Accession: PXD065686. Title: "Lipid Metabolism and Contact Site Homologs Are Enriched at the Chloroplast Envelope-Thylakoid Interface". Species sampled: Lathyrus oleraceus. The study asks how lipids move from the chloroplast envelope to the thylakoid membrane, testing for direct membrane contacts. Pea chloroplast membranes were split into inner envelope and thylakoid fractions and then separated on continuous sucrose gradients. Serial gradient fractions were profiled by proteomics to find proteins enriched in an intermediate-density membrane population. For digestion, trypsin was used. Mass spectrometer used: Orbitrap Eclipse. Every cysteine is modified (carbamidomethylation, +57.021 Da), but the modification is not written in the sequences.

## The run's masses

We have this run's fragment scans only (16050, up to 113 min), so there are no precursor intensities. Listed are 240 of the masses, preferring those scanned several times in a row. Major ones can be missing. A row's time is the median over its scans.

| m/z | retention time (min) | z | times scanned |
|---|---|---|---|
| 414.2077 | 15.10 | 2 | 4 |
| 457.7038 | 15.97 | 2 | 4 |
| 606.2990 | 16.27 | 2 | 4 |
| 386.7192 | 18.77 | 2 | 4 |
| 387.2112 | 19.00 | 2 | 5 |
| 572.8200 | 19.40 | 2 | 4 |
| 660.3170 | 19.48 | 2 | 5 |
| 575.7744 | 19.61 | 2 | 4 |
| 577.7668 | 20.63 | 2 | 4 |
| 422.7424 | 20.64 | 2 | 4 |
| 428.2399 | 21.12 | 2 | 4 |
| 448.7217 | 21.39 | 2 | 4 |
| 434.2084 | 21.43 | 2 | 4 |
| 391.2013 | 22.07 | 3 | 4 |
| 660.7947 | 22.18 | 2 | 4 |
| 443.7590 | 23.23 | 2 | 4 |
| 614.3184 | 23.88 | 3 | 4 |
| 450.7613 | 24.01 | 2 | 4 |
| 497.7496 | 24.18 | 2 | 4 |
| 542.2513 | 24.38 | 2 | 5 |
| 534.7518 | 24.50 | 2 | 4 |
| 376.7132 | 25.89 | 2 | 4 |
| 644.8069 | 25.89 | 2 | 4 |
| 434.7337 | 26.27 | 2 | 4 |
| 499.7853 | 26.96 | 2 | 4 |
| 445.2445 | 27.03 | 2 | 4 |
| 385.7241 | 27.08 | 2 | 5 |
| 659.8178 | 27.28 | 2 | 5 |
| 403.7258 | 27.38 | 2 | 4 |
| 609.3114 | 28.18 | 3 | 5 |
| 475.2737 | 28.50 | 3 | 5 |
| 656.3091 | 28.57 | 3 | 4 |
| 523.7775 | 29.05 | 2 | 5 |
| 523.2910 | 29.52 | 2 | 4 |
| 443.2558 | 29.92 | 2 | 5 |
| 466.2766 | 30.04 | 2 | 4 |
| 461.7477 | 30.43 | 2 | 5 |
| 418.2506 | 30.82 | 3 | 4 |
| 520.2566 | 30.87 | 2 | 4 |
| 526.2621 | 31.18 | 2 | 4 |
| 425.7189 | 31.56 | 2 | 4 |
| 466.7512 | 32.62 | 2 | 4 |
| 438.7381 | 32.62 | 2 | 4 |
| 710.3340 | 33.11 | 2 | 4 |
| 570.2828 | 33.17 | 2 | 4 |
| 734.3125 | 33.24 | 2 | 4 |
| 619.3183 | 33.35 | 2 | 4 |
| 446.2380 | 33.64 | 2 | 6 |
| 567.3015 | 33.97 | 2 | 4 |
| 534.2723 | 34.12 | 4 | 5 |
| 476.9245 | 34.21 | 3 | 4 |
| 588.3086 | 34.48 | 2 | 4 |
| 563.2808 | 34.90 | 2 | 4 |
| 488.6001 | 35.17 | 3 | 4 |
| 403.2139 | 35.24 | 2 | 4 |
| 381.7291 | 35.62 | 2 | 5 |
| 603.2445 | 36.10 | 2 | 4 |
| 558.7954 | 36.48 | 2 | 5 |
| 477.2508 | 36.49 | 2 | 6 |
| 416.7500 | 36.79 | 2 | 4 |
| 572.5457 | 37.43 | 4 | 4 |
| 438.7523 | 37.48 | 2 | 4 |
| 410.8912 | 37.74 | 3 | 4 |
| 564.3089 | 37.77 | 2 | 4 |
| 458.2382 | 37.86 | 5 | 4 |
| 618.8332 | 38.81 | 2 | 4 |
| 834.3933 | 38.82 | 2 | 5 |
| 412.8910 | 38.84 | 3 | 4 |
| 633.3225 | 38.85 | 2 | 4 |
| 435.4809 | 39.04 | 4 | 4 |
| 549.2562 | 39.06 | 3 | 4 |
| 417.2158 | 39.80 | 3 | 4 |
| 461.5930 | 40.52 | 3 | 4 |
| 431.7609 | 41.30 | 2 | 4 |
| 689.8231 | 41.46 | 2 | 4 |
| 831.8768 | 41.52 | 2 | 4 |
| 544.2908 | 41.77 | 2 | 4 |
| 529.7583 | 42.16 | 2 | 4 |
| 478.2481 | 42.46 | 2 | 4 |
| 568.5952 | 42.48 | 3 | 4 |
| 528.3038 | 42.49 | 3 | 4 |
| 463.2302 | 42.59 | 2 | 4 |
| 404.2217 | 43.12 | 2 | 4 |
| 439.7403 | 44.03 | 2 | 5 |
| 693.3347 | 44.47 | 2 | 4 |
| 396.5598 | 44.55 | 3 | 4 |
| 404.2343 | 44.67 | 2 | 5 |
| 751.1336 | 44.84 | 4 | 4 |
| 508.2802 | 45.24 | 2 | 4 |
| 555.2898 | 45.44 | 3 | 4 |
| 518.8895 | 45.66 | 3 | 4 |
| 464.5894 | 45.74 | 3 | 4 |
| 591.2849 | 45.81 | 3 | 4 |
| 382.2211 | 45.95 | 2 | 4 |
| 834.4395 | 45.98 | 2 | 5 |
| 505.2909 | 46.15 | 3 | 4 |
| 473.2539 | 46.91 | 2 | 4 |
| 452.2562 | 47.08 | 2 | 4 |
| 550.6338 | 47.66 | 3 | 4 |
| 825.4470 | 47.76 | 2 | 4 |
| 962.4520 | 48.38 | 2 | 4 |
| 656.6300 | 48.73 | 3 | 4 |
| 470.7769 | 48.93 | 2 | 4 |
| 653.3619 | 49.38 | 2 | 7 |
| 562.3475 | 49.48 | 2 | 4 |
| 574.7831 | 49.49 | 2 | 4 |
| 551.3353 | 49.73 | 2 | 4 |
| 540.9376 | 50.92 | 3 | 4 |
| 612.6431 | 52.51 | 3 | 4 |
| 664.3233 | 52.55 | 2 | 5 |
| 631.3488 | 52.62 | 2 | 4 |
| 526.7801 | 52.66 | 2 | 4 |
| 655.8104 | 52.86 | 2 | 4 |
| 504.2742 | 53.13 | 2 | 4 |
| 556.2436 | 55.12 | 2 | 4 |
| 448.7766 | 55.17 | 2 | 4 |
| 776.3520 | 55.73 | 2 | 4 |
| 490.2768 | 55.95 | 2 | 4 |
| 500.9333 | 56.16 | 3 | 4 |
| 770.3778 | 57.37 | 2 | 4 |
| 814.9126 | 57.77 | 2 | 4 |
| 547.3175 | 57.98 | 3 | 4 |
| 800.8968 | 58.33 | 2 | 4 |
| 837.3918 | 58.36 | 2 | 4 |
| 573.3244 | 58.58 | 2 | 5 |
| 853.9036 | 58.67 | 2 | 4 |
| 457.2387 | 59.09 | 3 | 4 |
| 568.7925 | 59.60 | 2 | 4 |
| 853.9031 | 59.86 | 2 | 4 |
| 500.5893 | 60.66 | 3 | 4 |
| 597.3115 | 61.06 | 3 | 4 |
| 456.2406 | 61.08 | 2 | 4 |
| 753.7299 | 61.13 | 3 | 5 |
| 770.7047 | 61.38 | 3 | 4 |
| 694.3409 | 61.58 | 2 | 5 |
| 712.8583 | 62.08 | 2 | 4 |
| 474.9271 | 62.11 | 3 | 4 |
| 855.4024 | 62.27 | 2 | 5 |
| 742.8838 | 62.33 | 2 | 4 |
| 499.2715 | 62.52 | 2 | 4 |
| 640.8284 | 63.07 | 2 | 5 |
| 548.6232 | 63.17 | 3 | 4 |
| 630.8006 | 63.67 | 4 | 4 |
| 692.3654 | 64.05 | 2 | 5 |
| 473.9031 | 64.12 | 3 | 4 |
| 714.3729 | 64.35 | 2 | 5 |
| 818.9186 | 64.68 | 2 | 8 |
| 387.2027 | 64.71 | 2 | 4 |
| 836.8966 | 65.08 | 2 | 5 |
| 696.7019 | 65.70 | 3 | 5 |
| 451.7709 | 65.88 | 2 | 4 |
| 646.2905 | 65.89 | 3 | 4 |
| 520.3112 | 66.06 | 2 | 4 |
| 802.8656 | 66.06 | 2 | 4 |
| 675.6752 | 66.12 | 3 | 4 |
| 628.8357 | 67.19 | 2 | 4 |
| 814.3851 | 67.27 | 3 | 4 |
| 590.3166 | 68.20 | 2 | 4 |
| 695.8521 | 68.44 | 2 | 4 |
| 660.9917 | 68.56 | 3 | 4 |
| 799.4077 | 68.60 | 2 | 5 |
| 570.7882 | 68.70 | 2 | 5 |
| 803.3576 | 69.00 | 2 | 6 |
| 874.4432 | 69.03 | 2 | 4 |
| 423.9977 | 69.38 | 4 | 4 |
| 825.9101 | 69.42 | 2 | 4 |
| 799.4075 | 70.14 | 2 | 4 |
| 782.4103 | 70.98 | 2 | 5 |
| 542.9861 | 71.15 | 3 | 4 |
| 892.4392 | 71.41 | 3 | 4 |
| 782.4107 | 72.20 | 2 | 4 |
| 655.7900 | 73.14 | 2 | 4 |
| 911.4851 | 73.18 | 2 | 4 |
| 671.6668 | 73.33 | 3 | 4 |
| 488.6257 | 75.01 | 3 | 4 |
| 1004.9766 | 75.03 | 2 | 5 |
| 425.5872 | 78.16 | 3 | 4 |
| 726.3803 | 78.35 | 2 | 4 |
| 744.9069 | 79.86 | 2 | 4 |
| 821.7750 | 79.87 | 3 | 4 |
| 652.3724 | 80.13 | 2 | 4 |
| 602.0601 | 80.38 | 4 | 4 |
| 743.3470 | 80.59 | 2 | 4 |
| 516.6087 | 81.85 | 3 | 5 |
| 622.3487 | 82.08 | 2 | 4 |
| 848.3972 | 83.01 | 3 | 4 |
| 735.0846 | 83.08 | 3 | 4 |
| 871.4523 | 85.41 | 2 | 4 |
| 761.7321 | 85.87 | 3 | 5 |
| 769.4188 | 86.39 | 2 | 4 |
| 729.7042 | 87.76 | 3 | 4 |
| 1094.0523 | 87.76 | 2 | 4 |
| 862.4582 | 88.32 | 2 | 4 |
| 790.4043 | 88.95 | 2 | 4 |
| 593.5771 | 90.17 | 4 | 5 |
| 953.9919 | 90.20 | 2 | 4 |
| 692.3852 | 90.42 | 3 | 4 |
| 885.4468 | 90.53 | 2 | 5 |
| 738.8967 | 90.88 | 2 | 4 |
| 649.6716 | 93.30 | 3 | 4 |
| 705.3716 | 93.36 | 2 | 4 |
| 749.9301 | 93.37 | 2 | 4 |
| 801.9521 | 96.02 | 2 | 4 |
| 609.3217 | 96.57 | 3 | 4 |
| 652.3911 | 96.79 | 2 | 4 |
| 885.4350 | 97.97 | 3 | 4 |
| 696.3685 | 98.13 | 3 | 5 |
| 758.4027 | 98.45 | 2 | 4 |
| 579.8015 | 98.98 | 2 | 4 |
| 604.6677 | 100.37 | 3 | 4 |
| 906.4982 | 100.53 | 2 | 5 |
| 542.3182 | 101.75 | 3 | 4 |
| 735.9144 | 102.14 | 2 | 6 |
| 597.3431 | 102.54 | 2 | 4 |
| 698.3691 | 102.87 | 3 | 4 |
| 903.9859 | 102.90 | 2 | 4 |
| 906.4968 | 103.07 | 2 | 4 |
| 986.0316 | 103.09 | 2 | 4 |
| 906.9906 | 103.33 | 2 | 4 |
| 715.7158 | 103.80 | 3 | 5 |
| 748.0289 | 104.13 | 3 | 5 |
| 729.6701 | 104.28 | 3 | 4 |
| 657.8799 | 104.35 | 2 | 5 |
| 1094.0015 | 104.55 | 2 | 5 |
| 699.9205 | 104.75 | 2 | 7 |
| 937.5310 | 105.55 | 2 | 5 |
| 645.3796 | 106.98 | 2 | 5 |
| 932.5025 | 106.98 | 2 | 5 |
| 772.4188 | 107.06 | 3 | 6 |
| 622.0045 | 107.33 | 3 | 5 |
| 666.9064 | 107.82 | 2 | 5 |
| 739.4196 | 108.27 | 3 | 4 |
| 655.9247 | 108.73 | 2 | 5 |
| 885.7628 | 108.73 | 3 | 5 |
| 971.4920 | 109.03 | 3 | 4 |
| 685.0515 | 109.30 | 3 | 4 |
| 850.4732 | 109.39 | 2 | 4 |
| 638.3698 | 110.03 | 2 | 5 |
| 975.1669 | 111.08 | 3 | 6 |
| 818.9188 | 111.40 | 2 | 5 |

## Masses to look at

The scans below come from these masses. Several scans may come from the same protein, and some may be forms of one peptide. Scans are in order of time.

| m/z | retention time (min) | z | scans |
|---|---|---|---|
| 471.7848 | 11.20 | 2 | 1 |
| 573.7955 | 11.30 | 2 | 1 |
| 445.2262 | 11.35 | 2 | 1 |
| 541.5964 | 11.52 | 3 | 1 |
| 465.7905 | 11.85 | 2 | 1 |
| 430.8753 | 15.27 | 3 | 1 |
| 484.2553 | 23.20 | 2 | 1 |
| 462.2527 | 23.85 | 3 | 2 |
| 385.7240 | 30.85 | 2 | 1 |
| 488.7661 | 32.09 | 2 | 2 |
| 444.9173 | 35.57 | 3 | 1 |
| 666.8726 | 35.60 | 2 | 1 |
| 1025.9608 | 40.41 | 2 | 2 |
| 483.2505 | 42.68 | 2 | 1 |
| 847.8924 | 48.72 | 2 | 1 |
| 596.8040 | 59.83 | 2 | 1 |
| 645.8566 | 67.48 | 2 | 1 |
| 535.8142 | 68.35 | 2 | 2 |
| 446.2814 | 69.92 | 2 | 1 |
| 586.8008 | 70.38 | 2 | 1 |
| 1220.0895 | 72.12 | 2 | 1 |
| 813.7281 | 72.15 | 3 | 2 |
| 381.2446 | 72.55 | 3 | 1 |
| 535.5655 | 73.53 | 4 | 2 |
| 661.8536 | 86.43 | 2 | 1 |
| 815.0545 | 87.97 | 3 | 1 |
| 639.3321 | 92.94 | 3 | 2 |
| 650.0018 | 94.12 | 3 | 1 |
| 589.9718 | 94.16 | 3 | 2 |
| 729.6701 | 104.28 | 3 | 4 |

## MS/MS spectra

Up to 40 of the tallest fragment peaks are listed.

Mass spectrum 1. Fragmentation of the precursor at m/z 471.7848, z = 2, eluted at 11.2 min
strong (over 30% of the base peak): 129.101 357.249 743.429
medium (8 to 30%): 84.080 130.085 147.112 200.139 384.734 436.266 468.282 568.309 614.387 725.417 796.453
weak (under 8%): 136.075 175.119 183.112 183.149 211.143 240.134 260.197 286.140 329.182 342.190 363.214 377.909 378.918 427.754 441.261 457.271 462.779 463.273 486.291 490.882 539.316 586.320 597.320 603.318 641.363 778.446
Interpretation: AKEKEPLK
Match confidence: 0.99
From: MPBQ/MBSQ family SAM-binding methyltransferase profile domain-containing protein (KIW84_061622, A0A9D4W4Q2)
Labelled peaks: imm. K-NH3 (84.080), y_1-H2O (129.101), y_1-NH3 (130.085), y_1 (147.112), b_2-NH3 (183.112), int(PL-CO) (183.149), b_2 (200.139), int(PL) (211.143), y_2 (260.197), b_3 (329.182), b_6^2+ (342.190), y_3 (357.249), y_6-H2O^2+ (363.214), y_7-NH3^2+ (427.754), y_7^2+ (436.266), p-H2O^2+ (462.779), p-NH3^2+ (463.273), y_4-H2O (468.282), y_4 (486.291), b_5-H2O (568.309), b_5 (586.320), y_5 (614.387), y_6-H2O (725.417), y_6 (743.429), b_7-H2O (778.446), b_7 (796.453)

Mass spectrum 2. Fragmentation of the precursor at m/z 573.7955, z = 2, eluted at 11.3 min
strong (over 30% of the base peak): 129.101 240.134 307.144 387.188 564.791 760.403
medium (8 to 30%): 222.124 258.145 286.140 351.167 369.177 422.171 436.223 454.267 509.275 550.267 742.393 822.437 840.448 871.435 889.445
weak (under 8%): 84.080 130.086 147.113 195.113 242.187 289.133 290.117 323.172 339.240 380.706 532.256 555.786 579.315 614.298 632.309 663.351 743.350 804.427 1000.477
Interpretation: EKEPLKDCK
Match confidence: 0.99
From: MPBQ/MBSQ family SAM-binding methyltransferase profile domain-containing protein (KIW84_061622, A0A9D4W4Q2)
Labelled peaks: imm. K-NH3 (84.080), y_1-H2O (129.101), y_1-NH3 (130.086), y_1 (147.113), b_2-H2O (240.134), int(LK) (242.187), b_2 (258.145), y_2-H2O (289.133), y_2-NH3 (290.117), y_2 (307.144), y_5-H2O^2+ (323.172), int(PLK) (339.240), b_3-H2O (369.177), y_6^2+ (380.706), b_3 (387.188), y_3 (422.171), y_7-H2O^2+ (436.223), int(PLKD) (454.267), y_8^2+ (509.275), y_4-H2O (532.256), y_4 (550.267), p-H2O^2+ (564.791), b_5-H2O (579.315), int(PLKDC) (614.298), y_5 (663.351), y_6-H2O (742.393), y_6 (760.403), b_7-H2O (822.437), b_7 (840.448), y_7-H2O (871.435), y_7 (889.445), b_8 (1000.477)

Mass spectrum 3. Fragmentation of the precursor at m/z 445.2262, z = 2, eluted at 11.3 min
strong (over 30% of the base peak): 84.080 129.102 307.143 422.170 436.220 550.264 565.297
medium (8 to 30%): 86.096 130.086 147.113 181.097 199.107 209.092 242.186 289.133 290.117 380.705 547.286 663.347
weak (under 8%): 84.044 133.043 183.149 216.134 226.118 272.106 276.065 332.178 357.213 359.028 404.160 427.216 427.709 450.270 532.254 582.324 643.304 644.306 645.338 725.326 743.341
Compared with scan 2, the neutral mass is about 257.14 Da lighter. The peaks in common include scan 2's y_1, y_2, y_3, y_4, y_5 and y_6^2+. Moved by the same mass: that scan's b_8 to 743.341 (b_6 here).
Interpretation: EPLKDCK
Match confidence: 0.99
From: MPBQ/MBSQ family SAM-binding methyltransferase profile domain-containing protein (KIW84_061622, A0A9D4W4Q2)
Labelled peaks: imm. E-H2O (84.044), imm. K-NH3 (84.080), imm. L/I (86.096), y_1-H2O (129.102), y_1-NH3 (130.086), imm. C(cam) (133.043), y_1 (147.113), a_2 (199.107), b_2-H2O (209.092), int(LK) (242.186), int(DC) (276.065), y_2-H2O (289.133), y_2-NH3 (290.117), y_2 (307.143), y_5^2+ (332.178), int(LKD) (357.213), y_6^2+ (380.705), y_3-H2O (404.160), y_3 (422.170), p-H2O^2+ (436.220), b_4-H2O (450.270), y_4-H2O (532.254), y_4 (550.264), b_5-H2O (565.297), y_5-H2O (645.338), y_5 (663.347), b_6-H2O (725.326), b_6 (743.341)

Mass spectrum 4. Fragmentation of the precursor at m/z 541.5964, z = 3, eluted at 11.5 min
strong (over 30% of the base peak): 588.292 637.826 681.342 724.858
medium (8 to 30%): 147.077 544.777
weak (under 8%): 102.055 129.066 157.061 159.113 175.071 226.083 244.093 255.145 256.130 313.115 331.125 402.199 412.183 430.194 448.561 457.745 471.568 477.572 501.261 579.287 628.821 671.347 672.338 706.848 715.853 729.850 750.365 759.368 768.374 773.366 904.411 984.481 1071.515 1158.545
Interpretation: SSSSVSSSSRPSSQPR
Match confidence: 0.99
From: MPBQ/MBSQ family SAM-binding methyltransferase profile domain-containing protein (KIW84_061622, A0A9D4W4Q2)
Labelled peaks: a_2 (147.077), b_2-H2O (157.061), b_2 (175.071), b_3-H2O (244.093), y_2-NH3 (255.145), b_4-H2O (331.125), b_5-H2O (430.194), y_8^2+ (457.745), y_9^2+ (501.261), y_10^2+ (544.777), y_11-H2O^2+ (579.287), y_11^2+ (588.292), y_12-H2O^2+ (628.821), y_12^2+ (637.826), y_6 (671.347), y_13-H2O^2+ (672.338), y_13^2+ (681.342), y_14-H2O^2+ (715.853), y_14^2+ (724.858), y_15-H2O^2+ (759.368), y_15^2+ (768.374), y_9-NH3 (984.481), y_10-NH3 (1071.515), y_11-NH3 (1158.545)

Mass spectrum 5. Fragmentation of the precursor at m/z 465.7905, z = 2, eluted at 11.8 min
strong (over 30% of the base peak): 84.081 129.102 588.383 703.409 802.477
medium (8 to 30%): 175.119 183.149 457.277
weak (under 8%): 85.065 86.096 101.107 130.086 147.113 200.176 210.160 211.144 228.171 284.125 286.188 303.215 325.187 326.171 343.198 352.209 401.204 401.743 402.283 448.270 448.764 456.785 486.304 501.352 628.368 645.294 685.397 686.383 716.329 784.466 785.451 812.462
Interpretation: KVDSVVKR
Match confidence: 0.99
From: Small ribosomal subunit protein bS20c (KIW84_044232, A0A9D5AVR1)
Labelled peaks: imm. K-NH3 (84.081), a_1 (101.107), y_1 (175.119), a_2 (200.176), b_2-H2O (210.160), b_2-NH3 (211.144), b_2 (228.171), y_2-NH3 (286.188), y_2 (303.215), b_3-H2O (325.187), b_3-NH3 (326.171), b_3 (343.198), y_6^2+ (352.209), int(VDSV) (401.204), y_7^2+ (401.743), y_3 (402.283), p-H2O^2+ (456.785), p-NH3^2+ (457.277), y_4 (501.352), y_5 (588.383), b_6 (628.368), y_6-H2O (685.397), y_6-NH3 (686.383), y_6 (703.409), y_7-H2O (784.466), y_7-NH3 (785.451), y_7 (802.477)

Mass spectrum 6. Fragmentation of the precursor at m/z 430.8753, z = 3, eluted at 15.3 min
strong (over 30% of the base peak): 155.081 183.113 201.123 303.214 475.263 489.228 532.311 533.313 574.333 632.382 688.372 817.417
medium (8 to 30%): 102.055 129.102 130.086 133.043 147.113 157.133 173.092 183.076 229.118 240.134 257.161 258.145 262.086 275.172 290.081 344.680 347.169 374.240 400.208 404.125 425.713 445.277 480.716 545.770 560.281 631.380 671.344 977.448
Interpretation: EAICENVGDRK
Match confidence: 0.99
From: Ubiquitin thioesterase OTU (KIW84_012741, A0A9D5BIA3)
Labelled peaks: a_1 (102.055), y_1-H2O (129.102), y_1-NH3 (130.086), imm. C(cam) (133.043), y_1 (147.113), a_2 (173.092), b_2-H2O (183.076), int(CE-CO) (262.086), int(CE) (290.081), y_2 (303.214), y_7-H2O^2+ (400.208), int(CEN) (404.125), y_4 (475.263), y_8-NH3^2+ (480.716), y_8^2+ (489.228), y_9^2+ (545.770), y_5 (574.333), y_6-NH3 (671.344), y_6 (688.372), y_7 (817.417), y_8 (977.448)
Further peaks fit a co-eluting peptide: EVVSAVQK/2 at m/z 430.25, with b_2 (229.118), y_2 (275.172), y_3 (374.240), y_4 (445.277), y_5 (532.311), y_6 (631.380)

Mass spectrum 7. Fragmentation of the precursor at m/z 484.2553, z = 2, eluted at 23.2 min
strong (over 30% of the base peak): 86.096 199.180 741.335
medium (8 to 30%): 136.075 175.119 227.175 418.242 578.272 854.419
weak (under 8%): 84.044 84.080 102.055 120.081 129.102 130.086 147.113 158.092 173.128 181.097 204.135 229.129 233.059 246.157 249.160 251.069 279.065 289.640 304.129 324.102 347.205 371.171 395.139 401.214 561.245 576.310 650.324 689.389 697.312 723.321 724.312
Interpretation: IIYCATAR
Match confidence: 0.99
From: Uncharacterized protein (KIW84_076883, A0A9D4VZG8)
Labelled peaks: imm. L/I (86.096), imm. Y (136.075), y_1-NH3 (158.092), y_1 (175.119), a_2 (199.180), b_2 (227.175), y_2-NH3 (229.129), y_2 (246.157), y_5^2+ (289.640), int(YC) (324.102), y_3 (347.205), y_6^2+ (371.171), int(YCA) (395.139), y_4-NH3 (401.214), y_4 (418.242), y_5-NH3 (561.245), y_5 (578.272), y_6-H2O (723.321), y_6-NH3 (724.312), y_6 (741.335), y_7 (854.419)

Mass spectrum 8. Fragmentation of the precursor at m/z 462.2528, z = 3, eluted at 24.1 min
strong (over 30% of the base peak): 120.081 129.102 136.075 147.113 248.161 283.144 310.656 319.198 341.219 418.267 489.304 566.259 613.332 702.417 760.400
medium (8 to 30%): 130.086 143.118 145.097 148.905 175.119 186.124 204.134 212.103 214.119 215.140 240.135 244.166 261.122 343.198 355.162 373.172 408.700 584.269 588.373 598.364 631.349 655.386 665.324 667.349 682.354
Interpretation: EKDPNVNVAVATK
Match confidence: 0.99
From: NADP-dependent oxidoreductase domain-containing protein (KIW84_055380, A0A9D4X078)
Labelled peaks: y_1-H2O (129.102), y_1-NH3 (130.086), y_1 (147.113), b_2-H2O (240.135), y_2 (248.161), y_3 (319.198), int(VAVA) (341.219), y_7-NH3^2+ (343.198), b_3-H2O (355.162), b_3 (373.172), y_4 (418.267), y_5 (489.304), b_5-H2O (566.259), b_5 (584.269), y_6 (588.373), b_6-H2O (665.324), y_7 (702.417)

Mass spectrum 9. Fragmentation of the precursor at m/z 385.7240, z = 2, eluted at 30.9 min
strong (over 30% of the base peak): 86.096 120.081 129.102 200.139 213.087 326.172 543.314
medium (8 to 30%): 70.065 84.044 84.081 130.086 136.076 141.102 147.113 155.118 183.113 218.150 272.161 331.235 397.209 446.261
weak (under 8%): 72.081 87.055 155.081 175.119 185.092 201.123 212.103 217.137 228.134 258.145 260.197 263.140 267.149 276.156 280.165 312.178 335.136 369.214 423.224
Interpretation: NIPDLAK
Match confidence: 0.99
From: AB hydrolase-1 domain-containing protein (KIW84_022624, A0A9D5BB88)
Labelled peaks: imm. P (70.065), imm. K-NH3 (84.081), imm. L/I (86.096), a_1 (87.055), y_1-H2O (129.102), y_1-NH3 (130.086), y_1 (147.113), int(PD-CO) (185.092), a_2 (200.139), y_2-NH3 (201.123), int(PD) (213.087), y_2 (218.150), b_2 (228.134), y_5^2+ (272.161), int(IPD) (326.172), y_3 (331.235), int(PDLA) (397.209), y_4 (446.261), y_5 (543.314)

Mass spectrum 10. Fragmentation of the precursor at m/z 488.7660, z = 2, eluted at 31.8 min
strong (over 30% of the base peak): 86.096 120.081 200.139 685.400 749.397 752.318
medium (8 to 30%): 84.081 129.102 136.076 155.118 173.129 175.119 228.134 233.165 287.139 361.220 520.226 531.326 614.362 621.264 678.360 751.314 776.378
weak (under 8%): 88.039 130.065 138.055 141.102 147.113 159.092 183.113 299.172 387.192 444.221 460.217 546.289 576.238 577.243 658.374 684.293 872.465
Interpretation: NIAM[+15.9949]GIVSR
Match confidence: 0.99
From: Protein abci12 (KIW84_014985, A0A9D5H001)
Labelled peaks: imm. L/I (86.096), y_1 (175.119), a_2 (200.139), b_2 (228.134), b_3 (299.172), y_3 (361.220), y_5 (531.326), y_6-CH4SO (614.362), y_6 (678.360), y_7-CH4SO (685.400), y_7 (749.397)

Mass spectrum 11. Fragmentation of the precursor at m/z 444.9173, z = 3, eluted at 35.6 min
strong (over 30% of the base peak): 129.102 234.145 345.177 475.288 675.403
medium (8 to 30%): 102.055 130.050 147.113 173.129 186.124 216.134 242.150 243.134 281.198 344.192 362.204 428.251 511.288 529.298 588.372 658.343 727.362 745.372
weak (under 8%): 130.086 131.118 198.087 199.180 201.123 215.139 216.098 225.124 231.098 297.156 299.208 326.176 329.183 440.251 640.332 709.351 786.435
Interpretation: GKLETESLLQSK
Match confidence: 0.99
From: Chloroplast stem-loop binding protein of 41 kDa b (KIW84_030679, A0A9D4XT18)
Labelled peaks: imm. E (102.055), y_1-H2O (129.102), y_1-NH3 (130.086), y_1 (147.113), int(SL-CO) (173.129), b_2 (186.124), int(QS-H2O) (198.087), int(SL) (201.123), int(LE-CO) (215.139), int(QS) (216.098), y_2-H2O (216.134), int(LE-H2O) (225.124), int(ET) (231.098), y_2 (234.145), int(LQ) (242.150), int(LE) (243.134), b_3-H2O (281.198), b_3 (299.208), int(LQS) (329.183), y_3-H2O (344.192), y_3-NH3 (345.177), y_3 (362.204), b_4 (428.251), y_4 (475.288), b_5-H2O (511.288), b_5 (529.298), y_5 (588.372), b_6-H2O (640.332), b_6 (658.343), y_6 (675.403), b_7-H2O (727.362), b_7 (745.372), y_7-H2O (786.435)

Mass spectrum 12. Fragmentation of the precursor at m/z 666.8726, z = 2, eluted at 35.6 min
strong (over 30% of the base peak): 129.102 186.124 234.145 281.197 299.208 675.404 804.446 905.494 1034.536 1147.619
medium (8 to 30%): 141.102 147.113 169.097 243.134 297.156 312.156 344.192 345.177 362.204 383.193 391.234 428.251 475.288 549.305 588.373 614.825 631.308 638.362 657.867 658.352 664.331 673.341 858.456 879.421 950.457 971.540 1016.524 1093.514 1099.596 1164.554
The same neutral mass as scan 11, in a different charge state and at about the same time. The peaks in common include that scan's b_3, b_4, y_1, y_2, y_3, y_4, y_5 and y_6.
Interpretation: GKLETESLLQSK
Match confidence: 0.99
From: Chloroplast stem-loop binding protein of 41 kDa b (KIW84_030679, A0A9D4XT18)
Labelled peaks: y_1-H2O (129.102), y_1 (147.113), b_2-NH3 (169.097), b_2 (186.124), y_2 (234.145), int(LE) (243.134), b_3-H2O (281.197), b_3 (299.208), y_3-H2O (344.192), y_3-NH3 (345.177), y_3 (362.204), b_4 (428.251), y_4 (475.288), y_5 (588.373), y_11^2+ (638.362), p-H2O^2+ (657.867), y_6 (675.404), y_7 (804.446), b_8 (858.456), y_8 (905.494), b_9 (971.540), y_9-H2O (1016.524), y_9 (1034.536), b_10 (1099.596), y_10 (1147.619)

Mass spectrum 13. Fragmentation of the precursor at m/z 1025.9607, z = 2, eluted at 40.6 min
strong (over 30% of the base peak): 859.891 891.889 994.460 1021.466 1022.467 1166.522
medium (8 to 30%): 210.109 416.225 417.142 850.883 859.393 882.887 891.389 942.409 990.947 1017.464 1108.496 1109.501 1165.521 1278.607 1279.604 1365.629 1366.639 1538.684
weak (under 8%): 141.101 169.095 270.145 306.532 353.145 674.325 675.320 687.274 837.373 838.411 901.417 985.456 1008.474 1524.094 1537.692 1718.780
Interpretation: APTPM[+15.9949]GDSLGSPSYGSNPGSR
Match confidence: 0.99
From: Protein PLASTID TRANSCRIPTIONALLY ACTIVE 12 (KIW84_015143, A0A9D5H068)
Labelled peaks: a_2 (141.101), b_2 (169.095), b_3 (270.145), y_4 (416.225), int(PM[+15.9949]GD) (417.142), y_7 (674.325), y_8 (837.373), y_18-CH4SO^2+ (859.393), y_18-NH3^2+ (882.887), y_18^2+ (891.389), y_10 (1021.466), y_10 iso1 (1022.467), y_11 (1108.496), b_12-H2O (1109.501), y_12 (1165.521), y_12 iso1 (1166.522), y_13 (1278.607), y_13 iso1 (1279.604), y_14 (1365.629), y_16 (1537.692)

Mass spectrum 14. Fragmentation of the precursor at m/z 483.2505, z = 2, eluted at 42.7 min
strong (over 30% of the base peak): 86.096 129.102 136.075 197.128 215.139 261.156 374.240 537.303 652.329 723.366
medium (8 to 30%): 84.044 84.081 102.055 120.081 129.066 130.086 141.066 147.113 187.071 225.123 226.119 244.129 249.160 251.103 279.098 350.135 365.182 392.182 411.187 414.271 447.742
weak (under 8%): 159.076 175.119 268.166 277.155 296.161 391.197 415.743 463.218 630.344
Interpretation: EIADYLNK
Match confidence: 0.99
From: Preprotein translocase subunit scy2 (KIW84_032227, A0A9D5AWC1)
Labelled peaks: imm. E-H2O (84.044), imm. K-NH3 (84.081), imm. L/I (86.096), a_1 (102.055), y_1-H2O (129.102), y_1-NH3 (130.086), imm. Y (136.075), y_1 (147.113), int(AD-CO) (159.076), int(AD) (187.071), a_2 (215.139), b_2-H2O (225.123), y_2-NH3 (244.129), int(YL-CO) (249.160), int(DY-CO) (251.103), y_2 (261.156), int(YL) (277.155), int(DY) (279.098), b_3-H2O (296.161), int(ADY) (350.135), y_3 (374.240), int(YLN) (391.197), int(DYL) (392.182), b_4-H2O (411.187), int(IADY) (463.218), y_4 (537.303), y_5 (652.329), y_6 (723.366)

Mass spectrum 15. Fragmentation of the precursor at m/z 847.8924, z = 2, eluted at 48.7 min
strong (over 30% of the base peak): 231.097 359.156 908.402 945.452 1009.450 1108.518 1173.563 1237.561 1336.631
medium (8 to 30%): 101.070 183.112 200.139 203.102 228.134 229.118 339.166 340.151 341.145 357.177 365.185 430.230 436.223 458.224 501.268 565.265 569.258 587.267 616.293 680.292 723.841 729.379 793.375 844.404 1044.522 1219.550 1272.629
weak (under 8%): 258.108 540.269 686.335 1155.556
Interpretation: TEQVEVTDIDEAM[+15.9949]AK
Match confidence: 0.99
From: Protein PLASTID TRANSCRIPTIONALLY ACTIVE 12 (KIW84_015143, A0A9D5H068)
Labelled peaks: imm. Q (101.070), y_2-H2O (200.139), a_2 (203.102), int(QV) (228.134), int(VE) (229.118), b_2 (231.097), int(EQ) (258.108), int(EQV-H2O) (339.166), b_3-H2O (341.145), int(EQV) (357.177), b_3 (359.156), y_3 (365.185), a_4 (430.230), y_4 (436.223), b_4 (458.224), y_5-CH4SO (501.268), y_5 (565.265), b_5-H2O (569.258), b_5 (587.267), y_6-CH4SO (616.293), y_6 (680.292), b_6 (686.335), y_13-H2O^2+ (723.841), y_7-CH4SO (729.379), y_7 (793.375), y_8-CH4SO (844.404), y_8 (908.402), y_9-CH4SO (945.452), y_9 (1009.450), y_10-CH4SO (1044.522), y_10 (1108.518), y_11-CH4SO (1173.563), y_11-H2O (1219.550), y_11 (1237.561), y_12-CH4SO (1272.629), y_12 (1336.631)

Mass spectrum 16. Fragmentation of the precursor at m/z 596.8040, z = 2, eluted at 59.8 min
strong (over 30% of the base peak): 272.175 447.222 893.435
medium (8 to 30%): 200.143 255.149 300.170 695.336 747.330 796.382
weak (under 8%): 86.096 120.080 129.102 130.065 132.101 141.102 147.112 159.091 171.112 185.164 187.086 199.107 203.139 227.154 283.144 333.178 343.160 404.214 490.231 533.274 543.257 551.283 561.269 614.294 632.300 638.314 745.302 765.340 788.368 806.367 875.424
Interpretation: WIPTGSFAADK
Match confidence: 0.99
From: Protein abci12 (KIW84_014985, A0A9D5H001)
Labelled peaks: imm. L/I (86.096), imm. F (120.080), y_1-H2O (129.102), y_1 (147.112), imm. W (159.091), int(PT-CO) (171.112), int(PT) (199.107), a_2 (272.175), b_2 (300.170), y_3 (333.178), int(PTGS) (343.160), y_4 (404.214), y_9^2+ (447.222), int(PTGSF) (490.231), y_5-H2O (533.274), y_5 (551.283), int(PTGSFA) (561.269), y_6 (638.314), y_7 (695.336), y_8 (796.382), y_9-H2O (875.424), y_9 (893.435)

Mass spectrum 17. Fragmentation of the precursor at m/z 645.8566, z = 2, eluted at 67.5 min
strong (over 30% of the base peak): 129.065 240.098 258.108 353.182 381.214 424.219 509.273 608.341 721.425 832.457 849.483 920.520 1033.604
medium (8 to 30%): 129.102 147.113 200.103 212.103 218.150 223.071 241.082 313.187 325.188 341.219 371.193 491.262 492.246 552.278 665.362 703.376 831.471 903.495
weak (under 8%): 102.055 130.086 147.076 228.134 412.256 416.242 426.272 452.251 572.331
Interpretation: EQLAQLVQYAK
Match confidence: 0.99
From: Aminotransferase class I/classII large domain-containing protein (KIW84_072703, A0A9D4ZXV3)
Labelled peaks: a_1 (102.055), y_1-H2O (129.102), y_1-NH3 (130.086), y_1 (147.113), int(AQ) (200.103), y_2 (218.150), int(VQ) (228.134), b_2-H2O (240.098), b_2-NH3 (241.082), b_2 (258.108), int(QLA) (313.187), int(QLV) (341.219), b_3-H2O (353.182), b_3 (371.193), y_3 (381.214), int(AQLV) (412.256), b_4-H2O (424.219), int(LAQL) (426.272), y_8-NH3^2+ (452.251), y_4-H2O (491.262), y_4-NH3 (492.246), y_4 (509.273), b_5-H2O (552.278), y_5 (608.341), b_6-H2O (665.362), y_6 (721.425), y_7-NH3 (832.457), y_7 (849.483), y_8-NH3 (903.495), y_8 (920.520), y_9 (1033.604)

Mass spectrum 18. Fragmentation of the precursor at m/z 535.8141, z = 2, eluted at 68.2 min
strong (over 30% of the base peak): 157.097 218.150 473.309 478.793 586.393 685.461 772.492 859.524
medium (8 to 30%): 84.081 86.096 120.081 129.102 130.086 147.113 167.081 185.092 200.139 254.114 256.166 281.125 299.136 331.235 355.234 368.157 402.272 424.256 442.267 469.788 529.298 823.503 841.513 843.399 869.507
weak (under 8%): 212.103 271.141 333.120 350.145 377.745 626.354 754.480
Interpretation: GGPSSVLAAIAK
Match confidence: 0.99
From: GDT1 family protein (KIW84_061298, A0A9D4W3E5)
Labelled peaks: imm. K-NH3 (84.081), imm. L/I (86.096), y_1-H2O (129.102), y_1-NH3 (130.086), y_1 (147.113), int(PS-CO) (157.097), int(PS-H2O) (167.081), int(PS) (185.092), y_2-H2O (200.139), b_3 (212.103), y_2 (218.150), int(LAA) (256.166), a_4 (271.141), b_4-H2O (281.125), b_4 (299.136), y_3 (331.235), int(VLAA) (355.234), b_5-H2O (368.157), y_8-H2O^2+ (377.745), y_4 (402.272), y_10-H2O^2+ (469.788), y_5 (473.309), y_10^2+ (478.793), y_6 (586.393), y_7 (685.461), y_8-H2O (754.480), y_8 (772.492), y_9-H2O (841.513), y_9 (859.524)

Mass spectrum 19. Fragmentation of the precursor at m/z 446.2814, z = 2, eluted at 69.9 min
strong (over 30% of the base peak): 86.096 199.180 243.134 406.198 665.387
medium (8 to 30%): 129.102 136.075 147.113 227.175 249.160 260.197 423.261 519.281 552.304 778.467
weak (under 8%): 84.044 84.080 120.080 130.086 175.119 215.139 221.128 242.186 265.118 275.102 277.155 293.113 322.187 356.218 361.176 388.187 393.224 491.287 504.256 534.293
Interpretation: LILEYIK
Match confidence: 0.99
From: Uncharacterized protein (KIW84_076883, A0A9D4VZG8)
Labelled peaks: imm. E-H2O (84.044), imm. K-NH3 (84.080), imm. L/I (86.096), y_1-H2O (129.102), y_1-NH3 (130.086), imm. Y (136.075), y_1 (147.113), a_2 (199.180), int(LE-CO) (215.139), b_2 (227.175), y_2-H2O (242.186), int(LE) (243.134), int(YI-CO) (249.160), y_2 (260.197), int(EY-CO) (265.118), int(EY-H2O) (275.102), int(YI) (277.155), int(EY) (293.113), int(ILE) (356.218), int(LEY-H2O) (388.187), int(LEY) (406.198), y_3 (423.261), int(ILEY) (519.281), y_4-H2O (534.293), y_4 (552.304), y_5 (665.387), y_6 (778.467)

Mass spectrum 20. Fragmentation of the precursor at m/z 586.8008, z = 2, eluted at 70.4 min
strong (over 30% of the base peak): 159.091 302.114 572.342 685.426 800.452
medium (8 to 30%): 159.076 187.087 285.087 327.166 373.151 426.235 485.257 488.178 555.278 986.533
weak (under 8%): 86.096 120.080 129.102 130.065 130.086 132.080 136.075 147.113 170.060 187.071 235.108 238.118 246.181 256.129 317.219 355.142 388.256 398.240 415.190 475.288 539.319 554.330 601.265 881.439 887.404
Interpretation: DAWDLPSAAVK
Match confidence: 0.99
From: GDT1 family protein (KIW84_061298, A0A9D4W3E5)
Labelled peaks: imm. L/I (86.096), y_1-H2O (129.102), y_1-NH3 (130.086), y_1 (147.113), a_2 (159.076), imm. W (159.091), b_2 (187.071), int(PSA-H2O) (238.118), y_2 (246.181), int(PSA) (256.129), int(WD) (302.114), y_3 (317.219), int(PSAA) (327.166), b_3-H2O (355.142), b_3 (373.151), y_4 (388.256), int(PSAAV) (426.235), y_5 (475.288), y_9-NH3^2+ (485.257), b_4 (488.178), y_6-H2O (554.330), y_6 (572.342), b_5 (601.265), y_7 (685.426), y_8 (800.452), y_9 (986.533)

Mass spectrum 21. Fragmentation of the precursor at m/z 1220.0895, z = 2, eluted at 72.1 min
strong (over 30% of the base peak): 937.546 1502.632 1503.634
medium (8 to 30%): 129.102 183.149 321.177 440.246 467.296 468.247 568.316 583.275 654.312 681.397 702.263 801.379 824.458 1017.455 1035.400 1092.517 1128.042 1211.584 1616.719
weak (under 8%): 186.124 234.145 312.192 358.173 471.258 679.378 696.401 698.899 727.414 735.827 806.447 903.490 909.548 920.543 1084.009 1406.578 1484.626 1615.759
Interpretation: GKAPITQQLPGESDTDFADFSSK
Match confidence: 0.99
From: Chloroplast stem-loop binding protein of 41 kDa b (KIW84_030679, A0A9D4XT18)
Labelled peaks: y_1-H2O (129.102), b_2 (186.124), y_2 (234.145), int(PIT) (312.192), y_3 (321.177), int(TQQ) (358.173), b_5 (467.296), y_4 (468.247), int(ITQQ) (471.258), y_5 (583.275), y_6 (654.312), b_7-NH3 (679.378), int(PITQQL) (681.397), b_7 (696.401), y_7 (801.379), b_8-H2O (806.447), b_8 (824.458), a_9 (909.548), b_9 (937.546), y_9 (1017.455), p-NH3^2+ (1211.584), y_14-H2O (1484.626), y_14 (1502.632)

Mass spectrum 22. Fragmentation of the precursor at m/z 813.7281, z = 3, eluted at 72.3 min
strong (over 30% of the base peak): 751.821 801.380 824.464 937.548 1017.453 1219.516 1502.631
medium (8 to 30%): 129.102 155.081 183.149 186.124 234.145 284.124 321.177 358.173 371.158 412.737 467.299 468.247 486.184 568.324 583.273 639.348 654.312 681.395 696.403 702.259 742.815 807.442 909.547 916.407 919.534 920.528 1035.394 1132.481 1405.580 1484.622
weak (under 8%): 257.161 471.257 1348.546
The same neutral mass as scan 21, in a different charge state and at about the same time. Recurring here: that scan's y_2, y_3, y_4, y_5, y_6, y_7, y_9 and y_14.
Interpretation: GKAPITQQLPGESDTDFADFSSK
Match confidence: 0.99
From: Chloroplast stem-loop binding protein of 41 kDa b (KIW84_030679, A0A9D4XT18)
Labelled peaks: y_1-H2O (129.102), int(PG) (155.081), b_2 (186.124), y_2 (234.145), b_3 (257.161), int(PGE) (284.124), y_3 (321.177), int(TQQ) (358.173), int(PGES) (371.158), b_8^2+ (412.737), b_5 (467.299), y_4 (468.247), int(ITQQ) (471.257), int(PGESD) (486.184), y_5 (583.273), y_6 (654.312), int(PITQQL) (681.395), b_7 (696.403), y_14-H2O^2+ (742.815), y_14^2+ (751.821), y_7 (801.380), b_8-NH3 (807.442), b_8 (824.464), a_9 (909.547), y_8 (916.407), b_9-H2O (919.534), b_9-NH3 (920.528), b_9 (937.548), y_9 (1017.453), y_10 (1132.481), y_11 (1219.516), y_12 (1348.546), y_13 (1405.580), y_14-H2O (1484.622), y_14 (1502.631)

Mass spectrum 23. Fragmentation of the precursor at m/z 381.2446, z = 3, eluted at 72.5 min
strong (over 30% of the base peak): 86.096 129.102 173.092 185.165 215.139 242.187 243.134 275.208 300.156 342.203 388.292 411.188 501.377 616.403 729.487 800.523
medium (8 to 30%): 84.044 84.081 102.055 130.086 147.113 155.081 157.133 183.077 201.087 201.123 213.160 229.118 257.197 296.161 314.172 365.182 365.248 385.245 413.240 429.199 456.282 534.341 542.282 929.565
Interpretation: VLEALDLLKK
Match confidence: 0.99
From: Small ribosomal subunit protein bS20c (KIW84_044232, A0A9D5AVR1)
Labelled peaks: imm. E-H2O (84.044), imm. K-NH3 (84.081), imm. L/I (86.096), imm. E (102.055), y_1-H2O (129.102), y_1-NH3 (130.086), y_1 (147.113), int(EA-CO) (173.092), int(EA-H2O) (183.077), a_2 (185.165), int(EA) (201.087), int(LD-CO) (201.123), b_2 (213.160), int(LE-CO) (215.139), int(LD) (229.118), int(LK) (242.187), int(LE) (243.134), y_2-H2O (257.197), y_2 (275.208), int(LEA-H2O) (296.161), int(ALD) (300.156), int(LEA) (314.172), b_3 (342.203), y_6^2+ (365.248), a_4 (385.245), y_3 (388.292), b_4 (413.240), int(EALD) (429.199), y_8-H2O^2+ (456.282), y_4 (501.377), y_5 (616.403), y_6 (729.487), y_7 (800.523), y_8 (929.565)

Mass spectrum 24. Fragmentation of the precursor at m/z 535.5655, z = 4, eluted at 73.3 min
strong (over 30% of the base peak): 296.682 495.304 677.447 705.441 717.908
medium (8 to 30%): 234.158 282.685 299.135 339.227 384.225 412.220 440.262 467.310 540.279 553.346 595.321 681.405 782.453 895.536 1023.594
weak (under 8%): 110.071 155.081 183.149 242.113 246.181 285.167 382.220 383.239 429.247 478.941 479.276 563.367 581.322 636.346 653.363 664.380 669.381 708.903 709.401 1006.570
Interpretation: AGRPIPIPGSGIQITQLGHVK
Match confidence: 0.99
From: Chloroplast stem-loop binding protein of 41 kDa b (KIW84_030679, A0A9D4XT18)
Labelled peaks: imm. H (110.071), int(PG) (155.081), int(PGS) (242.113), y_2 (246.181), b_3 (285.167), b_6^2+ (296.682), int(PGSG) (299.135), b_4 (382.220), y_3 (383.239), int(PGSGI) (412.220), y_4 (440.262), a_5 (467.310), y_14^3+ (478.941), y_14^3+ iso1 (479.276), b_5 (495.304), int(PGSGIQ) (540.279), y_5 (553.346), y_6-NH3 (664.380), y_13^2+ (669.381), a_7 (677.447), y_6 (681.405), b_7 (705.441), y_14-H2O^2+ (708.903), y_14-NH3^2+ (709.401), y_14^2+ (717.908), y_7 (782.453), y_8 (895.536), y_9-NH3 (1006.570), y_9 (1023.594)

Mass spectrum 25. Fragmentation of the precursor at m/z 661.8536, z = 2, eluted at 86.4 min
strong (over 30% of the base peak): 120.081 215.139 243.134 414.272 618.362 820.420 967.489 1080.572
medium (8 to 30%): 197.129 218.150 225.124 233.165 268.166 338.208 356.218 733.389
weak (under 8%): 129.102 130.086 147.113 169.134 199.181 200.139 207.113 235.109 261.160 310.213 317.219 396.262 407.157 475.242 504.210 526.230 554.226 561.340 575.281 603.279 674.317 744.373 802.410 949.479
Interpretation: ELLFSDGFPVAK
Match confidence: 0.99
From: Aminotransferase class I/classII large domain-containing protein (KIW84_072703, A0A9D4ZXV3)
Labelled peaks: imm. F (120.081), y_1-H2O (129.102), y_1-NH3 (130.086), y_1 (147.113), int(PV-CO) (169.134), int(PV) (197.129), y_2-H2O (200.139), int(FS-CO) (207.113), a_2 (215.139), y_2 (218.150), b_2-H2O (225.124), int(LF-CO) (233.165), int(FS) (235.109), b_2 (243.134), int(LF) (261.160), int(PVA) (268.166), y_3 (317.219), b_3-H2O (338.208), b_3 (356.218), y_4-H2O (396.262), int(FSDG) (407.157), y_4 (414.272), y_9-H2O^2+ (475.242), y_5 (561.340), y_6 (618.362), y_7 (733.389), y_8-H2O (802.410), y_8 (820.420), y_9-H2O (949.479), y_9 (967.489), y_10 (1080.572)

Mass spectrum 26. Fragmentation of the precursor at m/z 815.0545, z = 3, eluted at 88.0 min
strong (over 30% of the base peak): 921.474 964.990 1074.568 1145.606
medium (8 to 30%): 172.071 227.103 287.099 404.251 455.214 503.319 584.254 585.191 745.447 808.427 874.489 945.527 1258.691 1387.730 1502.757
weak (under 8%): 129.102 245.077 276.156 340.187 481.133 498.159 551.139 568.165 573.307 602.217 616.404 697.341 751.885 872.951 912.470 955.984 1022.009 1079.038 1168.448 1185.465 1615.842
Interpretation: NGDNNSPELDELAEAEELVKEK
Match confidence: 0.99
From: GDT1 family protein (KIW84_061298, A0A9D4W3E5)
Labelled peaks: y_1-H2O (129.102), b_2 (172.071), int(PE) (227.103), int(DE) (245.077), y_2 (276.156), b_3 (287.099), int(PEL) (340.187), y_3 (404.251), int(PELD) (455.214), b_5-NH3 (498.159), y_4 (503.319), y_10^2+ (573.307), int(PELDE) (584.254), b_6-NH3 (585.191), b_6 (602.217), y_5 (616.404), int(PELDEL) (697.341), y_6 (745.447), y_13^2+ (751.885), y_14^2+ (808.427), y_15^2+ (872.951), y_7 (874.489), y_16-H2O^2+ (912.470), y_16^2+ (921.474), y_8 (945.527), y_17-H2O^2+ (955.984), y_17^2+ (964.990), y_18^2+ (1022.009), y_9 (1074.568), y_19^2+ (1079.038), y_10 (1145.606), b_11-NH3 (1168.448), b_11 (1185.465), y_11 (1258.691), y_12 (1387.730), y_13 (1502.757), y_14 (1615.842)

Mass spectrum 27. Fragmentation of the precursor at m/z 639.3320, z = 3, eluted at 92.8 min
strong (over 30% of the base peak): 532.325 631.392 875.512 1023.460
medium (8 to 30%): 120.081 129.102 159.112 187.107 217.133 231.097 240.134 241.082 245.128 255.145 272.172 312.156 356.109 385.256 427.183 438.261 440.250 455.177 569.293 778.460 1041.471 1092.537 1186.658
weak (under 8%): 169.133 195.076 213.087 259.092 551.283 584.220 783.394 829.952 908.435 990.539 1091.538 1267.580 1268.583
Interpretation: EEDVEKPVDPFVFLPR
Match confidence: 0.99
From: MPBQ/MBSQ family SAM-binding methyltransferase profile domain-containing protein (KIW84_061622, A0A9D4W4Q2)
Labelled peaks: imm. F (120.081), int(DP) (213.087), int(PF-CO) (217.133), a_2 (231.097), b_2-H2O (241.082), int(PF) (245.128), y_2-NH3 (255.145), b_2 (259.092), y_2 (272.172), int(PVD) (312.156), b_3-H2O (356.109), y_3 (385.256), y_7^2+ (438.261), int(KPVD) (440.250), b_4-H2O (455.177), y_4 (532.325), b_5-H2O (584.220), y_5 (631.392), y_6 (778.460), y_7 (875.512), b_8-H2O (908.435), y_8 (990.539), b_9-H2O (1023.460), b_9 (1041.471), y_10 (1186.658), b_11-H2O (1267.580), b_11-H2O iso1 (1268.583)

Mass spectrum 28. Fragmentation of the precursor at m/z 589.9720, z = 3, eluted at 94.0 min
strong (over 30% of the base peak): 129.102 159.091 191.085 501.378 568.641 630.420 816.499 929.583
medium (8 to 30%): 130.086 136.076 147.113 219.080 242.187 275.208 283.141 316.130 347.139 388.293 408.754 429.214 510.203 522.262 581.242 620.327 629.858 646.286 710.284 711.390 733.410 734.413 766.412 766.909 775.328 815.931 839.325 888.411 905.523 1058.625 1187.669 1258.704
Interpretation: M[+15.9949]AQYAEELWELLKK
Match confidence: 0.99
From: Ferredoxin--NADP reductase, leaf isozyme, chloroplastic (PETH, P10933)
Labelled peaks: y_1-H2O (129.102), y_1-NH3 (130.086), imm. Y (136.076), y_1 (147.113), imm. W (159.091), a_2 (191.085), b_2 (219.080), int(LK) (242.187), y_2 (275.208), b_3-CH4SO (283.141), int(WE) (316.130), b_3 (347.139), y_3 (388.293), y_6^2+ (408.754), int(ELW) (429.214), y_4 (501.378), b_4 (510.203), p-CH4SO^3+ (568.641), b_5 (581.242), y_10^2+ (629.858), y_5 (630.420), b_6-CH4SO (646.286), b_6 (710.284), y_11^2+ (711.390), y_12-H2O^2+ (766.412), y_12-NH3^2+ (766.909), b_7-CH4SO (775.328), y_6 (816.499), b_7 (839.325), b_8-CH4SO (888.411), y_7 (929.583), y_8 (1058.625), y_9 (1187.669), y_10 (1258.704)

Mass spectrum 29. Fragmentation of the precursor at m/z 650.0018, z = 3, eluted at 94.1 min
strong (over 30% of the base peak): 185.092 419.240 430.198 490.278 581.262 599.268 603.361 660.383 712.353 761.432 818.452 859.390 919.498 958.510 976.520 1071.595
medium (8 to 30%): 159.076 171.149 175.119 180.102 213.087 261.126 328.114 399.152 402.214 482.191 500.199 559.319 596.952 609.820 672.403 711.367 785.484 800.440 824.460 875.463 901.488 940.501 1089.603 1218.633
Interpretation: DPN[+0.9840]ATVIM[+15.9949]LGTGTGIAPFR
Match confidence: 0.98
From: Ferredoxin--NADP reductase, leaf isozyme, chloroplastic (PETH, P10933)
Labelled peaks: int(GT) (159.076), y_1 (175.119), a_2 (185.092), b_2 (213.087), int(IM[+15.9949]) (261.126), b_3 (328.114), b_4 (399.152), y_3-NH3 (402.214), y_3 (419.240), b_5-H2O (482.191), y_4 (490.278), b_5 (500.199), b_6-H2O (581.262), b_6 (599.268), y_5 (603.361), y_12-H2O^2+ (609.820), y_6 (660.383), b_7 (712.353), y_7 (761.432), y_8-H2O (800.440), y_8 (818.452), b_8 (859.390), y_9-H2O (901.488), y_9 (919.498), y_10-H2O (958.510), y_10 (976.520), y_11-H2O (1071.595), y_11 (1089.603), y_12-H2O (1218.633)

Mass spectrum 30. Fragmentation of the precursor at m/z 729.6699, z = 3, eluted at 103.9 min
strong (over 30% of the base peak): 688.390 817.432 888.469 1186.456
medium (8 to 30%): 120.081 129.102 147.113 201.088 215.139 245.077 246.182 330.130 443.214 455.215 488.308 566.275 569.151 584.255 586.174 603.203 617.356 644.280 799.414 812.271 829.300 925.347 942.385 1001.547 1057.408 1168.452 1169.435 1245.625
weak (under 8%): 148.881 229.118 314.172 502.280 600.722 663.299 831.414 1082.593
Interpretation: N[+0.9840]GDNNSPELDELAEAEELVK
Match confidence: 0.85
Other candidates: NGDN[+0.9840]NSPELDELAEAEELVK (0.10); NGDNN[+0.9840]SPELDELAEAEELVK (0.05)
Localization is not certain.
From: GDT1 family protein (KIW84_061298, A0A9D4W3E5)
Labelled peaks (first sequence): y_1-H2O (129.102), y_1 (147.113), int(AE) (201.088), int(LD) (229.118), int(DE) (245.077), y_2 (246.182), int(ELA) (314.172), int(EAE) (330.130), int(ELAE) (443.214), int(PELD) (455.215), y_4 (488.308), int(PELDE) (584.255), b_6-NH3 (586.174), b_6 (603.203), y_5 (617.356), y_6 (688.390), y_7-H2O (799.414), b_8-NH3 (812.271), y_7 (817.432), b_8 (829.300), y_8 (888.469), b_9-NH3 (925.347), b_9 (942.385), y_9 (1001.547), b_10 (1057.408), b_11-H2O (1168.452), b_11-NH3 (1169.435), b_11 (1186.456), y_11 (1245.625)

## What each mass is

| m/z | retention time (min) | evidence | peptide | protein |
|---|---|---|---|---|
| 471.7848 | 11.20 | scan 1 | AKEKEPLK | MPBQ/MBSQ family SAM-binding methyltransferase profile domain-containing protein (A0A9D4W4Q2) |
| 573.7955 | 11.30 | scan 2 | EKEPLKDCK | MPBQ/MBSQ family SAM-binding methyltransferase profile domain-containing protein (A0A9D4W4Q2) |
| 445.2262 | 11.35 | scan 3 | EPLKDCK | MPBQ/MBSQ family SAM-binding methyltransferase profile domain-containing protein (A0A9D4W4Q2) |
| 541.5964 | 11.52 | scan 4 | SSSSVSSSSRPSSQPR | MPBQ/MBSQ family SAM-binding methyltransferase profile domain-containing protein (A0A9D4W4Q2) |
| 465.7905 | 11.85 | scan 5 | KVDSVVKR | Small ribosomal subunit protein bS20c (A0A9D5AVR1) |
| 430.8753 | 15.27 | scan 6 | EAICENVGDRK | Ubiquitin thioesterase OTU (A0A9D5BIA3) |
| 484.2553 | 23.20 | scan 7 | IIYCATAR | Uncharacterized protein (A0A9D4VZG8) |
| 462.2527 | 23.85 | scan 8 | EKDPNVNVAVATK | NADP-dependent oxidoreductase domain-containing protein (A0A9D4X078) |
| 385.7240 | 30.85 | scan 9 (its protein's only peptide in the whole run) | NIPDLAK | AB hydrolase-1 domain-containing protein (A0A9D5BB88) (rests on one peptide) |
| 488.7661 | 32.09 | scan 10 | NIAM[+15.9949]GIVSR | Protein abci12 (A0A9D5H001) |
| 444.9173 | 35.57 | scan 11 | GKLETESLLQSK | Chloroplast stem-loop binding protein of 41 kDa b (A0A9D4XT18) |
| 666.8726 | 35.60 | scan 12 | GKLETESLLQSK | Chloroplast stem-loop binding protein of 41 kDa b (A0A9D4XT18) |
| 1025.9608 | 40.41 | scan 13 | APTPM[+15.9949]GDSLGSPSYGSNPGSR | Protein PLASTID TRANSCRIPTIONALLY ACTIVE 12 (A0A9D5H068) |
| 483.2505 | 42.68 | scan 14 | EIADYLNK | Preprotein translocase subunit scy2 (A0A9D5AWC1) |
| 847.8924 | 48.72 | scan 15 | TEQVEVTDIDEAM[+15.9949]AK | Protein PLASTID TRANSCRIPTIONALLY ACTIVE 12 (A0A9D5H068) |
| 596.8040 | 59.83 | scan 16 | WIPTGSFAADK | Protein abci12 (A0A9D5H001) |
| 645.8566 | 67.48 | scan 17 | EQLAQLVQYAK | Aminotransferase class I/classII large domain-containing protein (A0A9D4ZXV3) |
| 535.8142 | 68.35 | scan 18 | GGPSSVLAAIAK | GDT1 family protein (A0A9D4W3E5) |
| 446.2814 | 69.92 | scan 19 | LILEYIK | Uncharacterized protein (A0A9D4VZG8) |
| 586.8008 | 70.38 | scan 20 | DAWDLPSAAVK | GDT1 family protein (A0A9D4W3E5) |
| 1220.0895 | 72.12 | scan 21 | GKAPITQQLPGESDTDFADFSSK | Chloroplast stem-loop binding protein of 41 kDa b (A0A9D4XT18) |
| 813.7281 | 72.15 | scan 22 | GKAPITQQLPGESDTDFADFSSK | Chloroplast stem-loop binding protein of 41 kDa b (A0A9D4XT18) |
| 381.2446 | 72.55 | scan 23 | VLEALDLLKK | Small ribosomal subunit protein bS20c (A0A9D5AVR1) |
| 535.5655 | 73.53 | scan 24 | AGRPIPIPGSGIQITQLGHVK | Chloroplast stem-loop binding protein of 41 kDa b (A0A9D4XT18) |
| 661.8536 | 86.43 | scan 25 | ELLFSDGFPVAK | Aminotransferase class I/classII large domain-containing protein (A0A9D4ZXV3) |
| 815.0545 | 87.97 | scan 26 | NGDNNSPELDELAEAEELVKEK | GDT1 family protein (A0A9D4W3E5) |
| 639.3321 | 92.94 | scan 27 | EEDVEKPVDPFVFLPR | MPBQ/MBSQ family SAM-binding methyltransferase profile domain-containing protein (A0A9D4W4Q2) |
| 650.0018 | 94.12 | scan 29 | DPN[+0.9840]ATVIM[+15.9949]LGTGTGIAPFR | PETH |
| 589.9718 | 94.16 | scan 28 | M[+15.9949]AQYAEELWELLKK | PETH |
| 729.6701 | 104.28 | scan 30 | N[+0.9840]GDNNSPELDELAEAEELVK (site uncertain) | GDT1 family protein (A0A9D4W3E5) |

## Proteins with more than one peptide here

- Scans 1, 2, 3, 4 and 27: 5 peptides of MPBQ/MBSQ family SAM-binding methyltransferase profile domain-containing protein (KIW84_061622, A0A9D4W4Q2). These scans cover residues 60-75, 160-170 and 301-316 of its 347 residues.
- Scans 5 and 23: 2 peptides of Small ribosomal subunit protein bS20c (KIW84_044232, A0A9D5AVR1). These scans cover residues 67-74 and 99-108 of its 174 residues.
- Scans 7 and 19: 2 peptides of Uncharacterized protein (KIW84_076883, A0A9D4VZG8). These scans cover residues 179-186 and 401-407 of its 546 residues.
- Scans 10 and 16: 2 peptides of Protein abci12 (KIW84_014985, A0A9D5H001). These scans cover residues 97-107 and 316-324 of its 410 residues.
- Scans 11, 12, 21, 22 and 24: 3 peptides of Chloroplast stem-loop binding protein of 41 kDa b (KIW84_030679, A0A9D4XT18). These scans cover residues 86-108, 189-200 and 231-251 of its 533 residues.
- Scans 13 and 15: 2 peptides of Protein PLASTID TRANSCRIPTIONALLY ACTIVE 12 (KIW84_015143, A0A9D5H068). These scans cover residues 117-137 and 431-445 of its 536 residues.
- Scans 17 and 25: 2 peptides of Aminotransferase class I/classII large domain-containing protein (KIW84_072703, A0A9D4ZXV3). These scans cover residues 262-272 and 331-342 of its 470 residues.
- Scans 18, 20, 26 and 30: 4 peptides of GDT1 family protein (KIW84_061298, A0A9D4W3E5). These scans cover residues 168-179 and 268-300 of its 395 residues.
- Scans 28 and 29: 2 peptides of Ferredoxin--NADP reductase, leaf isozyme, chloroplastic (PETH, P10933). These scans cover residues 206-224 and 297-310 of its 360 residues.